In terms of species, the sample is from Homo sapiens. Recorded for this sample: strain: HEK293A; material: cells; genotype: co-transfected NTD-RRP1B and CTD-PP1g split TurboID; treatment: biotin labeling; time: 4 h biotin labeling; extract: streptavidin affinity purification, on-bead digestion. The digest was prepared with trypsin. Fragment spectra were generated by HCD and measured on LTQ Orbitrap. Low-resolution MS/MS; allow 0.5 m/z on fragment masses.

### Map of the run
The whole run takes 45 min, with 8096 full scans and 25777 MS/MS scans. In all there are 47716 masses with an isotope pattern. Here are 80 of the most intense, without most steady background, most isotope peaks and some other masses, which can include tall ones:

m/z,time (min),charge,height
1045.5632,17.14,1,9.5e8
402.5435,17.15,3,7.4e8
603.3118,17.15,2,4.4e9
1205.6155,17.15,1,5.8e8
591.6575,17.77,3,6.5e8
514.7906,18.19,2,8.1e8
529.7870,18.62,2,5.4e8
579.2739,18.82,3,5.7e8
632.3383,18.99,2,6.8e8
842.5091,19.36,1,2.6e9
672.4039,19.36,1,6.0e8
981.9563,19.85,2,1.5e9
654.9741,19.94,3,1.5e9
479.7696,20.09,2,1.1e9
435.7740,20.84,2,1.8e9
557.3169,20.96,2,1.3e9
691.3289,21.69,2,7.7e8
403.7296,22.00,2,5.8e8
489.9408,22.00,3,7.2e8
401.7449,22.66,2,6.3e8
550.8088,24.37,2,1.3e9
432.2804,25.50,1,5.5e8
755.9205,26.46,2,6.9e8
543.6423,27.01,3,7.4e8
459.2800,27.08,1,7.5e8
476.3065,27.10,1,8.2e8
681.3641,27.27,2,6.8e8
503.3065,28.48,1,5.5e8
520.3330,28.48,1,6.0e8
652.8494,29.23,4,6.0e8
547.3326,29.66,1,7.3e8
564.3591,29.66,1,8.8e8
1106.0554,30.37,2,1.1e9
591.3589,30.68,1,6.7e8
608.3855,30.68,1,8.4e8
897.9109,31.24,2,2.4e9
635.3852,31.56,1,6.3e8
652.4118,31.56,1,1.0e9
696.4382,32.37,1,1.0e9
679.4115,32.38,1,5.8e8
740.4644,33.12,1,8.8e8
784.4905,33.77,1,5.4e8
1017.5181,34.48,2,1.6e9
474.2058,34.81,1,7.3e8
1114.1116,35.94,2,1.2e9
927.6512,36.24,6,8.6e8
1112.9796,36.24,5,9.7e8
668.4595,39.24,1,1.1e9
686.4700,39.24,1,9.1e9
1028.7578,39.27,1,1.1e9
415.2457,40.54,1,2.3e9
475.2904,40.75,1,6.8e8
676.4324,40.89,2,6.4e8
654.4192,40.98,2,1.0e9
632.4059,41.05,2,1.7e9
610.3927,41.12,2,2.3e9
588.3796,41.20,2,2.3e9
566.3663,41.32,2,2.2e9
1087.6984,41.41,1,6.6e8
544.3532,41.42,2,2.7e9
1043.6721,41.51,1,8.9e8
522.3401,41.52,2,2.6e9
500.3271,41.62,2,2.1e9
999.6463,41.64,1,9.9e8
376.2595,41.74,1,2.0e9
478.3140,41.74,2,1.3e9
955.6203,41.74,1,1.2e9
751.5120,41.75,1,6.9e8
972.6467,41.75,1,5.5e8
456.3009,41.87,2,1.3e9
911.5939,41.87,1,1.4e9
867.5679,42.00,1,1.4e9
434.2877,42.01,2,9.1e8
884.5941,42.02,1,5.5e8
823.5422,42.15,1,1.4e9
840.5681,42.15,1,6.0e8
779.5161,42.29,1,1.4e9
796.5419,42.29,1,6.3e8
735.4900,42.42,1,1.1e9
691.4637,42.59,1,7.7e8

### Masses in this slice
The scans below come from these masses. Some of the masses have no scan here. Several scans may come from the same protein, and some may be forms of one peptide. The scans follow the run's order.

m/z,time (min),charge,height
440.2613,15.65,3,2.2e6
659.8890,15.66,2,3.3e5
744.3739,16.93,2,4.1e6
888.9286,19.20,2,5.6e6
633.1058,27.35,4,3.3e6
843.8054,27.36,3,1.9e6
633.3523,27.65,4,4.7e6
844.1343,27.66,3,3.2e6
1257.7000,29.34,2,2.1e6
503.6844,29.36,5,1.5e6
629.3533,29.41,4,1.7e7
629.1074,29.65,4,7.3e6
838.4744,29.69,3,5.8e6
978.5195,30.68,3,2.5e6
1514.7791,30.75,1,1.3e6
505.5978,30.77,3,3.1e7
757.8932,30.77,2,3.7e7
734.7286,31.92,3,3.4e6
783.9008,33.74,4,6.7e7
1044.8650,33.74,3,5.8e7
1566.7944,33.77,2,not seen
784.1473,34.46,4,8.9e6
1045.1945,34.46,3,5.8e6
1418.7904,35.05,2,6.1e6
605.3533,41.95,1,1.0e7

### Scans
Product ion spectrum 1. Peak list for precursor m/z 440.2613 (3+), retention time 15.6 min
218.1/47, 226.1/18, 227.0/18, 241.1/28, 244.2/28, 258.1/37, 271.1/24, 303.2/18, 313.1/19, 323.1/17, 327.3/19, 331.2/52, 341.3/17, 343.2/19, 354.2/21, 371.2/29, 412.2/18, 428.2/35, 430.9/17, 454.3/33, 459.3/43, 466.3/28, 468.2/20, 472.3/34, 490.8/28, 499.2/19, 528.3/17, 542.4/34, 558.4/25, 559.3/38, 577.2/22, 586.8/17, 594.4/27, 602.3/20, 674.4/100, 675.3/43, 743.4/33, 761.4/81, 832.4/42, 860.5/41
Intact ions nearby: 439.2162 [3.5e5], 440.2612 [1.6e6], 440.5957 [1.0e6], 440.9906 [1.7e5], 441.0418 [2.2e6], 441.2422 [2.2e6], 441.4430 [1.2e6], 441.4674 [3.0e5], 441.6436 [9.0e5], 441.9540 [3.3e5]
Fragment annotation:
218.1 y2
331.2 y3
459.3 y4
558.4 y5
323.1 y6²⁺
258.1 b2
371.2 b3
472.3 b4
559.3 b5
674.4 b6
761.4 b7
860.5 b8
430.9 b8²⁺
586.8 b11²⁺
241.1 b2-NH3
354.2 b3-NH3
454.3 b4-H2O
343.2 a3
542.4 b10-H2O²⁺ or b5-NH3
675.3 b6 13C
First choice: TRLTSDSVKLAK (99%)
Source protein: Pyruvate carboxylase, mitochondrial (PC, P11498)

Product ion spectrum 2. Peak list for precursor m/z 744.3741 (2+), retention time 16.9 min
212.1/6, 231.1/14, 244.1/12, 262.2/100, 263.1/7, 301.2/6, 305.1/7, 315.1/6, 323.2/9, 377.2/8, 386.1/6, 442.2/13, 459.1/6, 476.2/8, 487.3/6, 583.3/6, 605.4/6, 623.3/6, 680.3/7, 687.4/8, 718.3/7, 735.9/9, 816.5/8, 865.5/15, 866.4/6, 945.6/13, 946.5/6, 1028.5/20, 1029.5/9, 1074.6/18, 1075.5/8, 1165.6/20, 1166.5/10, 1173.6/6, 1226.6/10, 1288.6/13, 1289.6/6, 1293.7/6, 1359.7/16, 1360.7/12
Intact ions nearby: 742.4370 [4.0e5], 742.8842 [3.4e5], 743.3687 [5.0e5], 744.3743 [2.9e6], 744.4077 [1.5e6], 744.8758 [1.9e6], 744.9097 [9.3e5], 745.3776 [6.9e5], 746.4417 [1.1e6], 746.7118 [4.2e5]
Fragment annotation:
262.2 y2
377.2 y3
476.2 y4
718.3 y6
865.5 y7
1028.5 y8
1165.6 y9
583.3 y9²⁺
1293.7 y10
323.2 b3
623.3 b5
1226.6 b10
244.1 y2-H2O
459.1 y4-NH3
305.1 b3-H2O
442.2 b4-H2O
1029.5 y8 13C
1166.5 y9 13C
First choice: HGKHYFIEVN[+0.9840]SR (99%)
Source protein: Pyruvate carboxylase, mitochondrial (PC, P11498)

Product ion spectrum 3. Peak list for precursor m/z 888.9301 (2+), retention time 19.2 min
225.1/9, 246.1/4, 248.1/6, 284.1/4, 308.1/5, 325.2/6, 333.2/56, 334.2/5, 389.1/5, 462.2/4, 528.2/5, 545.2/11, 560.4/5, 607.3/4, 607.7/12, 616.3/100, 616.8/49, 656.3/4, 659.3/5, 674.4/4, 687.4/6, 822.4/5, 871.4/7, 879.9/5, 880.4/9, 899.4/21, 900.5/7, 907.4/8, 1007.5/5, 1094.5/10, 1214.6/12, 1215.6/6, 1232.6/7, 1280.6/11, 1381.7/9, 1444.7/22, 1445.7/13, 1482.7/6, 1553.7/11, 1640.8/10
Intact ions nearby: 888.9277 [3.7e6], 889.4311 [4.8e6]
Fragment annotation:
333.2 y3
545.2 y5
907.4 y8
616.3 y11²⁺
1232.6 b11
1444.7 b13
656.3 y6-NH3
607.3 y11-H2O²⁺
284.1 b3-H2O
1214.6 b11-H2O or y11-NH3
879.9 precursor-H2O²⁺
1445.7 b13 13C
First choice: VTTEDPARSFQPDTGR (90%)
Source protein: Pyruvate carboxylase, mitochondrial (PC, P11498)

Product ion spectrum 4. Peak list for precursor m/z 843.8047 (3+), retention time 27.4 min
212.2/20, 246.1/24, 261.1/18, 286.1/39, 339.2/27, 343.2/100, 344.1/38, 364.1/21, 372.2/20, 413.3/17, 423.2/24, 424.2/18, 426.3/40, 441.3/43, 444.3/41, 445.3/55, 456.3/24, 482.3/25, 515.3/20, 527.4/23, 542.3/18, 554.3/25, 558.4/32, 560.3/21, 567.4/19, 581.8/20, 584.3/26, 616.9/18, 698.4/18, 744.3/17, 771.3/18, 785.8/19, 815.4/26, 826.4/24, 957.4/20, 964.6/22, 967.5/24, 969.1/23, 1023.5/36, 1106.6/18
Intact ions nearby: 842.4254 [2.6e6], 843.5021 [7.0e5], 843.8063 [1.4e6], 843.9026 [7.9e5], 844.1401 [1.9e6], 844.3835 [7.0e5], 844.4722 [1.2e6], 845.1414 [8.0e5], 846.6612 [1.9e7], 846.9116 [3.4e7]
Fragment annotation:
246.1 y2
343.2 y3
456.3 y4
1023.5 y10
441.3 b4
554.3 b5
967.5 b8
581.8 b10²⁺
423.2 b4-H2O
413.3 a4
826.4 a7
First choice: AQKLLHYLGHVM[+15.9949]VNGPTTPIPVK (90%)
Source protein: Pyruvate carboxylase, mitochondrial (PC, P11498)

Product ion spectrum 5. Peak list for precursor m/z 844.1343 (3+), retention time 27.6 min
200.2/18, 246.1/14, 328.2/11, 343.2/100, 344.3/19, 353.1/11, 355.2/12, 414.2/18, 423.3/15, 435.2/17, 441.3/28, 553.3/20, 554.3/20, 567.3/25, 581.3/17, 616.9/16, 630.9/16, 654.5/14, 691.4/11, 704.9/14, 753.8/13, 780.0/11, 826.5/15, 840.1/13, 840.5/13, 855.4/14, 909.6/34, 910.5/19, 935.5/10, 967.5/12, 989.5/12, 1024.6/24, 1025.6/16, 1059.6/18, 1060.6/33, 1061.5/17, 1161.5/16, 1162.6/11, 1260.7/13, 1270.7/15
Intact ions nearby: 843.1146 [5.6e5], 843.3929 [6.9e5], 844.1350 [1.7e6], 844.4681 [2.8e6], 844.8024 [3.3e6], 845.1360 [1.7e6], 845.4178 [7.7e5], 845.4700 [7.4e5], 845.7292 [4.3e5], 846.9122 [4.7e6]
Compared with scan 4, the neutral mass is about 0.99 Da heavier. Shared peaks include that scan's b4, b8, b10²⁺, y2 and y3.
Fragment annotation:
246.1 y2
343.2 y3
553.3 y5
654.5 y6
909.6 y9
1270.7 y12
200.2 b2
328.2 b3
441.3 b4
691.4 b6
967.5 b8
1161.5 b10
581.3 b10²⁺
1260.7 b11
630.9 b11²⁺
704.9 b12²⁺
840.1 b15²⁺
423.3 b4-H2O
826.5 a7
753.8 y14²⁺ or b13²⁺
989.5 b18²⁺ or y18²⁺
1024.6 y10 or b9
910.5 y9 13C
1162.6 b10 13C
First choice: AQKLLHYLGHVM[+15.9949]VN[+0.9840]GPTTPIPVK (95%)
Source protein: Pyruvate carboxylase, mitochondrial (PC, P11498)

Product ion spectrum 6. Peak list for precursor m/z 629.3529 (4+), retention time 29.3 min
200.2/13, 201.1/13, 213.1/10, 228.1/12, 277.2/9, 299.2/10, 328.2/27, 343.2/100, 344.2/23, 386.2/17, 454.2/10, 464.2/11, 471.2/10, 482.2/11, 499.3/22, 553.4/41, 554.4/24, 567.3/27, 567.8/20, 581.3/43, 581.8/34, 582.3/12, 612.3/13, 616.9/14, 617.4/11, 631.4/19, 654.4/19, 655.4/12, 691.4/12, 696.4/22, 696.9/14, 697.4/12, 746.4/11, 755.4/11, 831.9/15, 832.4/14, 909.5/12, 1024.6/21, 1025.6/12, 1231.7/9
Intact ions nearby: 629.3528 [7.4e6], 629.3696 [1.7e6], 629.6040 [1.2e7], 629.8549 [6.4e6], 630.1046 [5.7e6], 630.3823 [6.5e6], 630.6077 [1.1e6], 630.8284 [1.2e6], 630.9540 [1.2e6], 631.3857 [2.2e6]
Fragment annotation:
343.2 y3
553.4 y5
277.2 y5²⁺
654.4 y6
755.4 y7
909.5 y9
200.2 b2
328.2 b3
691.4 b6
581.3 b10²⁺
696.4 b12²⁺
831.9 b15²⁺
228.1 y2-H2O
746.4 y14²⁺ or b13²⁺
1024.6 y10 or b9
First choice: AQKLLHYLGHVMVN[+0.9840]GPTTPIPVK (45%)
Source protein: Pyruvate carboxylase, mitochondrial (PC, P11498), if the peptide is right

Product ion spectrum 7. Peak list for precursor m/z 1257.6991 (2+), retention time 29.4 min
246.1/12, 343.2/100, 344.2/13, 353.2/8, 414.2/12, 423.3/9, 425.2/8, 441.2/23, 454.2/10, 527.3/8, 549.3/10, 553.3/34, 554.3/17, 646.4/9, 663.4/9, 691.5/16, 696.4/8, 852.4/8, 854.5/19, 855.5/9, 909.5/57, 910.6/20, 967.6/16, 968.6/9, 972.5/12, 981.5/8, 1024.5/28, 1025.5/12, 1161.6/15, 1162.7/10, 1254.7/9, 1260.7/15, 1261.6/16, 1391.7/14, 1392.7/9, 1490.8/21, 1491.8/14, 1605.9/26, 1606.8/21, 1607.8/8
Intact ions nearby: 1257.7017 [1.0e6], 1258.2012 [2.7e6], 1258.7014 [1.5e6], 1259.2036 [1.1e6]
Compared with scan 5, the neutral mass is about 16.00 Da lighter. The peaks in common include scan 5's b6, b8, b10, b11, y2, y3, y5 and y9. Moved by the same mass: scan 5's y12 to 1254.7.
Fragment annotation:
246.1 y2
343.2 y3
553.3 y5
852.4 y8
909.5 y9
1254.7 y12
441.2 b4
554.3 b5
691.5 b6
854.5 b7
967.6 b8
1161.6 b10
1260.7 b11
1391.7 b12
696.4 b12²⁺
1605.9 b14
423.3 b4-H2O
663.4 a6
981.5 b18²⁺ or y18²⁺
1024.5 y10 or b9
1490.8 b13 or y14
855.5 b7 13C
910.6 y9 13C
968.6 b8 13C
1162.7 b10 13C
1392.7 b12 13C
1606.8 b14 13C
First choice: AQKLLHYLGHVMVN[+0.9840]GPTTPIPVK (98%)
Source protein: Pyruvate carboxylase, mitochondrial (PC, P11498)

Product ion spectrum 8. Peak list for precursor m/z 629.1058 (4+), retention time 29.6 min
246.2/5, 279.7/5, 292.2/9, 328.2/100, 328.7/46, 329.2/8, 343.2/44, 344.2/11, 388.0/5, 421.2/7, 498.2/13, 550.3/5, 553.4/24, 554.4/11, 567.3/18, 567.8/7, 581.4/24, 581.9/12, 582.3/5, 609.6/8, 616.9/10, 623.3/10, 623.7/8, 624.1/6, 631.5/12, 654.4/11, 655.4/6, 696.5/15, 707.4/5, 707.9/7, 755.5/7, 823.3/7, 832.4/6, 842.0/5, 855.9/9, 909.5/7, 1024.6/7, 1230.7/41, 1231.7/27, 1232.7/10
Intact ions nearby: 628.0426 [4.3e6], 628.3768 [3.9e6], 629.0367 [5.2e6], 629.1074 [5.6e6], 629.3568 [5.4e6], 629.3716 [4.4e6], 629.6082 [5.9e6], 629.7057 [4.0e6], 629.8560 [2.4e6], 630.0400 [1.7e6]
Relative to scan 7, the neutral mass is about 0.99 Da lighter. Shared peaks include that scan's b12²⁺, y2, y3, y5 and y9.
Fragment annotation:
246.2 y2
343.2 y3
553.4 y5
755.5 y7
909.5 y9
328.2 b3
1024.6 b9
581.4 b10²⁺
696.5 b12²⁺
First choice: AQKLLHYLGHVMVNGPTTPIPVK (99%)
Source protein: Pyruvate carboxylase, mitochondrial (PC, P11498)

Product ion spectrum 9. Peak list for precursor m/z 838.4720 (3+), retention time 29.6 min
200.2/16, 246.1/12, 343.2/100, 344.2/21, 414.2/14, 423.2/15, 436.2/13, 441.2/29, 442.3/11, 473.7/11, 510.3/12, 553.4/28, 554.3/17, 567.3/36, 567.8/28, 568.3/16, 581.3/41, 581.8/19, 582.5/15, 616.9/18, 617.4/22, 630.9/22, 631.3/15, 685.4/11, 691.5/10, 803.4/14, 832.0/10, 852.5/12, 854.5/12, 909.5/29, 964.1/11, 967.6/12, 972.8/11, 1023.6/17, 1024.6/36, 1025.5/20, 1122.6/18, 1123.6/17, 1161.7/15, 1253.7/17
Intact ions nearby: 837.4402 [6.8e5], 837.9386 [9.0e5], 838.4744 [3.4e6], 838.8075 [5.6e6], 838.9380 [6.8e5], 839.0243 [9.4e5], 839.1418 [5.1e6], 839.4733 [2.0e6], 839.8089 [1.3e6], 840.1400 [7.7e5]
The same neutral mass as scan 8, at another charge and at about the same time. Recurring here: that scan's b9, b10²⁺, y2, y3, y5 and y9.
Fragment annotation:
246.1 y2
343.2 y3
553.4 y5
852.5 y8
909.5 y9
1023.6 y10
1122.6 y11
1253.7 y12
200.2 b2
441.2 b4
691.5 b6
854.5 b7
967.6 b8
1024.6 b9
1161.7 b10
581.3 b10²⁺
630.9 b11²⁺
803.4 b14²⁺
423.2 b4-H2O
442.3 b4 13C
1025.5 b9 13C
First choice: AQKLLHYLGHVMVNGPTTPIPVK (99%)
Source protein: Pyruvate carboxylase, mitochondrial (PC, P11498)

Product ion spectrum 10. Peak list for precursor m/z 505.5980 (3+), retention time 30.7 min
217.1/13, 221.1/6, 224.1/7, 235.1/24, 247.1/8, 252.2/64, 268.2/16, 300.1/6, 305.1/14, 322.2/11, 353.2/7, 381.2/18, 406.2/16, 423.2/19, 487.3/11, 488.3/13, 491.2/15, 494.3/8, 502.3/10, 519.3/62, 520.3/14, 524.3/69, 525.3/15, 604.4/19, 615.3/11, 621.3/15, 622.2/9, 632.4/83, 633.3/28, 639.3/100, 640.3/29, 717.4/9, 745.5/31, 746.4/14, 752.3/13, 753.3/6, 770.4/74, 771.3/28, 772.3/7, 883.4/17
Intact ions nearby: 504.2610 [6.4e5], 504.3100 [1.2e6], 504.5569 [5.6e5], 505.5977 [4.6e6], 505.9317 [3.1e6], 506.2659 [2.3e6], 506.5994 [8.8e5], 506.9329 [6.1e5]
Fragment annotation:
322.2 y2
423.2 y3
524.3 y4
639.3 y5
770.4 y6
883.4 y7
252.2 b2
406.2 b4
519.3 b5
745.5 b7
621.3 y5-H2O
752.3 y6-H2O
235.1 b2-NH3
502.3 b5-NH3
487.3 b9-H2O²⁺
224.1 a2
632.4 b6 or y11²⁺
520.3 b5 13C
525.3 y4 13C
640.3 y5 13C
746.4 b7 13C
771.3 y6 13C
First choice: NHPGLLLMDTTFR (99%)
Source protein: Pyruvate carboxylase, mitochondrial (PC, P11498)

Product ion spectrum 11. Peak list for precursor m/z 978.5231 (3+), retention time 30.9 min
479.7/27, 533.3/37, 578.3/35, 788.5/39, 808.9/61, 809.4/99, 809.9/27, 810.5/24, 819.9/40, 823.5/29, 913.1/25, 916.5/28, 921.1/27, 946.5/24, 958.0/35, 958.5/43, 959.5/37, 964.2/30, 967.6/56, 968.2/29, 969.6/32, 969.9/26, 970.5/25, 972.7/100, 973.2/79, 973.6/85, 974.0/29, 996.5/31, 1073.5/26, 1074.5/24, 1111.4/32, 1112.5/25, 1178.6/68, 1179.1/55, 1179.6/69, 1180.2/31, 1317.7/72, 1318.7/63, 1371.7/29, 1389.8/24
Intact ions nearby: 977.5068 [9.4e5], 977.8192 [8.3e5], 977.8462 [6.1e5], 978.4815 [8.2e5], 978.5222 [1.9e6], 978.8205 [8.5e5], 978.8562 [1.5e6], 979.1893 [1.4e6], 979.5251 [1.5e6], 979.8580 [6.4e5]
Fragment annotation:
788.5 y7
996.5 y9
1111.4 y10
808.9 y14²⁺
1178.6 y21²⁺
578.3 b5
958.5 b9
479.7 b9²⁺
1317.7 b12
969.6 b17²⁺
1073.5 b19²⁺
1371.7 b25-NH3²⁺ or b25-H2O²⁺
972.7 precursor-H2O³⁺
1112.5 y10 13C
1318.7 b12 13C
First choice: AVRNHPGLLLMDTTFRDAHQSLLATR (60%)
Source protein: Pyruvate carboxylase, mitochondrial (PC, P11498), if the peptide is right

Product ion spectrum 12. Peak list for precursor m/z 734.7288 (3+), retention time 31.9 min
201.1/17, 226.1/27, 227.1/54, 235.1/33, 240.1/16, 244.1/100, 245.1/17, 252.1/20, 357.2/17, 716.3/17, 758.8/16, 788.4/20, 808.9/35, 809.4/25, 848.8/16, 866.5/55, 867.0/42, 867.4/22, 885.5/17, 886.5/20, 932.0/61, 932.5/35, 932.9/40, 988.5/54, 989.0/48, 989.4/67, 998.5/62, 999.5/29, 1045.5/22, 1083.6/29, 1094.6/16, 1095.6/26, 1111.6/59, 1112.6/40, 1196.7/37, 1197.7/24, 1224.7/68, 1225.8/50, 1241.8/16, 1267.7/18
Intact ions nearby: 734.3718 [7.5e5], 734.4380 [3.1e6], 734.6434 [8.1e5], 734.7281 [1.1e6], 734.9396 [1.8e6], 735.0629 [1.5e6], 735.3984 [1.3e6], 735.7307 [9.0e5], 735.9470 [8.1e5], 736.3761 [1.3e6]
Fragment annotation:
1111.6 y10
1267.7 y11
758.8 y13²⁺
808.9 y14²⁺
866.5 y15²⁺
932.0 y16²⁺
988.5 y17²⁺
1045.5 y18²⁺
227.1 b2
1094.6 y10-NH3
788.4 y7 or b7
1112.6 y10 13C
First choice: LLLMDTTFRDAHQSLLATR (99%)
Source protein: Pyruvate carboxylase, mitochondrial (PC, P11498)

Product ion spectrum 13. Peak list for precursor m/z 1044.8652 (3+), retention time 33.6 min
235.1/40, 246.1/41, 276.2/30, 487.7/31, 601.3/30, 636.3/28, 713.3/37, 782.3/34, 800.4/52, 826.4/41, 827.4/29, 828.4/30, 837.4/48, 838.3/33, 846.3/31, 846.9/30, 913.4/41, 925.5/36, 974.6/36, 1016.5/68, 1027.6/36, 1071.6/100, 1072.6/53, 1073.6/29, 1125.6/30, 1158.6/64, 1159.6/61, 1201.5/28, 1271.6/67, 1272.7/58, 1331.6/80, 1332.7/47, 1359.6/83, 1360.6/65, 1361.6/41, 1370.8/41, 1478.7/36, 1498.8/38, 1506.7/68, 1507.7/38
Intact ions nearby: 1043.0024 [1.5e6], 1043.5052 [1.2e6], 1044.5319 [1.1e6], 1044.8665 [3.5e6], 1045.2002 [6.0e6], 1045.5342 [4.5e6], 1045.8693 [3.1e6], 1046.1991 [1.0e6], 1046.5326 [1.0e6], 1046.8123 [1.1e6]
Fragment annotation:
246.1 y2
837.4 y7
974.6 y8
487.7 y8²⁺
1071.6 y9
1158.6 y10
1271.6 y11
636.3 y11²⁺
1370.8 y12
1498.8 y14
1016.5 b10
1201.5 b12
601.3 b12²⁺
1359.6 b14
1506.7 b15
846.3 b17²⁺
925.5 b27³⁺
1331.6 b26²⁺ or a14
1072.6 y9 13C
1272.7 y11 13C
1360.6 b14 13C
1507.7 b15 13C
First choice: SGEGMGIRLDNASAFQGAVISPHYDSLLVK (90%)
Source protein: Pyruvate carboxylase, mitochondrial (PC, P11498)

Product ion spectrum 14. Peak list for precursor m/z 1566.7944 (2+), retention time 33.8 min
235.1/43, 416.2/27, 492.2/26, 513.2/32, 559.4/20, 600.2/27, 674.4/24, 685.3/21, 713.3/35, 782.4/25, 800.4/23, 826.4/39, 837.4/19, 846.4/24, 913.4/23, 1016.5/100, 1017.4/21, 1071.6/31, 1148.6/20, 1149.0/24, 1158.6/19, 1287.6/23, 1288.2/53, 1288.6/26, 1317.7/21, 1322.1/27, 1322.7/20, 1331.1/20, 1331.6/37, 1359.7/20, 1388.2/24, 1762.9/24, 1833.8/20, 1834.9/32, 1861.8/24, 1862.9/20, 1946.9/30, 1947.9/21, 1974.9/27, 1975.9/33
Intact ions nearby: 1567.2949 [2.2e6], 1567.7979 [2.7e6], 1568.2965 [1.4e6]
The same neutral mass as scan 13, in a different charge state and at about the same time. Recurring here: scan 13's b10, b14, b17²⁺, y7, y9 and y10.
Fragment annotation:
559.4 y5
674.4 y6
837.4 y7
1071.6 y9
1158.6 y10
1016.5 b10
1288.6 b13
1359.7 b14
846.4 b17²⁺
1762.9 b18
1861.8 b19
1974.9 b20
1149.0 b23²⁺
1287.6 b25²⁺
1331.1 b26²⁺
1946.9 a20
1017.4 b10 13C
1862.9 b19 13C
1975.9 b20 13C
First choice: SGEGMGIRLDNASAFQGAVISPHYDSLLVK (90%)
Source protein: Pyruvate carboxylase, mitochondrial (PC, P11498)

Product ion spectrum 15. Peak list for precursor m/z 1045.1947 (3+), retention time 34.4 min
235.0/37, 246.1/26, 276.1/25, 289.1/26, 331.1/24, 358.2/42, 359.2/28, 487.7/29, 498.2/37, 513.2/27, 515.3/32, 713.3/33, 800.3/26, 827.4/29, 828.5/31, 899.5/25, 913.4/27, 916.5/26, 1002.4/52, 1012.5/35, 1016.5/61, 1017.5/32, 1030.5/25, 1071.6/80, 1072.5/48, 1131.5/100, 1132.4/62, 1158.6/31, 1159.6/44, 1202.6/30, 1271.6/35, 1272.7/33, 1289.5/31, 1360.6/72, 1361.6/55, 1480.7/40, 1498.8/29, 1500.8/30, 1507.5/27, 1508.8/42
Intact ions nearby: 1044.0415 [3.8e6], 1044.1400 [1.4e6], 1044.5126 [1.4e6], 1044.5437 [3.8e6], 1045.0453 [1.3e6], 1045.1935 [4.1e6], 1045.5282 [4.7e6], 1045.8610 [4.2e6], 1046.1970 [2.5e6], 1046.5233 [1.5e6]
Against scan 14, this peptide measures about 0.99 Da heavier. The peaks in common include scan 14's b10, y9 and y10.
Fragment annotation:
487.7 y8²⁺
1071.6 y9
1158.6 y10
1271.6 y11
1498.8 y14
1002.4 y19²⁺
331.1 b4
1016.5 b10
1131.5 b11
1202.6 b12
1289.5 b13
1360.6 b14
246.1 a3 or y2
1017.5 b10 13C
1072.5 y9 13C
1132.4 b11 13C
1272.7 y11 13C
1361.6 b14 13C
First choice: SGEGMGIRLDN[+0.9840]ASAFQGAVISPHYDSLLVK (85%)
Source protein: Pyruvate carboxylase, mitochondrial (PC, P11498)

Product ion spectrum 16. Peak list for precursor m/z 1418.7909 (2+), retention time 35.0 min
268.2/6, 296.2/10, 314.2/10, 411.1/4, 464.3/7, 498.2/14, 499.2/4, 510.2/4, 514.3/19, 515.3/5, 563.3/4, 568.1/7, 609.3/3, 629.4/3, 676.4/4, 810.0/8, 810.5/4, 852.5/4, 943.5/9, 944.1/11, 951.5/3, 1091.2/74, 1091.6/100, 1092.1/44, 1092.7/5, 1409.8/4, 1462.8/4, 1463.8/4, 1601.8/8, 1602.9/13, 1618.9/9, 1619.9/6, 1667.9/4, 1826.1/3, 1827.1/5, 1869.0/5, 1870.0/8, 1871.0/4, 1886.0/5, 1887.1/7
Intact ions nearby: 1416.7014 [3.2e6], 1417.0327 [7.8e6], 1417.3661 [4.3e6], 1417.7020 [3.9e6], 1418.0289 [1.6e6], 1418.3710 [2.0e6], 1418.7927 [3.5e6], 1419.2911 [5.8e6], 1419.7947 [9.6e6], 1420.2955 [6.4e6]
Fragment annotation:
514.3 y4
629.4 y5
1618.9 y15
810.0 y15²⁺
1886.0 y18
943.5 y18²⁺
1091.2 y21²⁺
852.5 b9
951.5 b10
1601.8 y15-NH3
1869.0 y18-NH3
1887.1 b21-H2O
1409.8 precursor-H2O²⁺
515.3 y4 13C
1619.9 y15 13C
First choice: ASPSPTDPVVPAVPIGPPPAGFRDILLR (60%)
Source protein: Pyruvate carboxylase, mitochondrial (PC, P11498), if the peptide is right

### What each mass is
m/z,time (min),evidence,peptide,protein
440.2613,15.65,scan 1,TRLTSDSVKLAK,PC
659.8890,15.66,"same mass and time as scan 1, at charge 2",TRLTSDSVKLAK,PC
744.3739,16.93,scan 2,HGKHYFIEVN[+0.9840]SR,PC
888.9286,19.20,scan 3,VTTEDPARSFQPDTGR,PC
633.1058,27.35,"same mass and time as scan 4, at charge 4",AQKLLHYLGHVM[+15.9949]VNGPTTPIPVK,PC
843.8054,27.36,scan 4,AQKLLHYLGHVM[+15.9949]VNGPTTPIPVK,PC
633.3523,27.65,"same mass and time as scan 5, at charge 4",AQKLLHYLGHVM[+15.9949]VN[+0.9840]GPTTPIPVK,PC
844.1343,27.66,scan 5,AQKLLHYLGHVM[+15.9949]VN[+0.9840]GPTTPIPVK,PC
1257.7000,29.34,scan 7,AQKLLHYLGHVMVN[+0.9840]GPTTPIPVK,PC
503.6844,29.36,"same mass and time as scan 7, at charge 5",AQKLLHYLGHVMVN[+0.9840]GPTTPIPVK,PC
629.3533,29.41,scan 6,AQKLLHYLGHVMVN[+0.9840]GPTTPIPVK (only a guess),"PC, if the peptide is right"
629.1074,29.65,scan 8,AQKLLHYLGHVMVNGPTTPIPVK,PC
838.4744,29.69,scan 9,AQKLLHYLGHVMVNGPTTPIPVK,PC
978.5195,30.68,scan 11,AVRNHPGLLLMDTTFRDAHQSLLATR (uncertain),"PC, if the peptide is right"
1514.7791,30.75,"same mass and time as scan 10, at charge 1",NHPGLLLMDTTFR,PC
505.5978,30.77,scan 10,NHPGLLLMDTTFR,PC
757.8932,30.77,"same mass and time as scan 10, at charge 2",NHPGLLLMDTTFR,PC
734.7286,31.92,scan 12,LLLMDTTFRDAHQSLLATR,PC
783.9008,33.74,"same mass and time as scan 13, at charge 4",SGEGMGIRLDNASAFQGAVISPHYDSLLVK,PC
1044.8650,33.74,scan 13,SGEGMGIRLDNASAFQGAVISPHYDSLLVK,PC
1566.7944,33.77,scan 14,SGEGMGIRLDNASAFQGAVISPHYDSLLVK,PC
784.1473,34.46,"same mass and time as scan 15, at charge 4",SGEGMGIRLDN[+0.9840]ASAFQGAVISPHYDSLLVK,PC
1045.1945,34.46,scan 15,SGEGMGIRLDN[+0.9840]ASAFQGAVISPHYDSLLVK,PC
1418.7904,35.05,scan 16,ASPSPTDPVVPAVPIGPPPAGFRDILLR (uncertain),"PC, if the peptide is right"
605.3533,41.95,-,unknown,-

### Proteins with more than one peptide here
- Scans 1, 2, 3, 4, 5, 7, 8, 9, 10, 12, 13, 14 and 15: 7 peptides of Pyruvate carboxylase, mitochondrial (PC, P11498). These scans cover residues 289-300, 317-328, 378-393, 399-428, 497-519 and 559-581 of its 1178 residues. Scans 6, 11 and 16 may belong here too.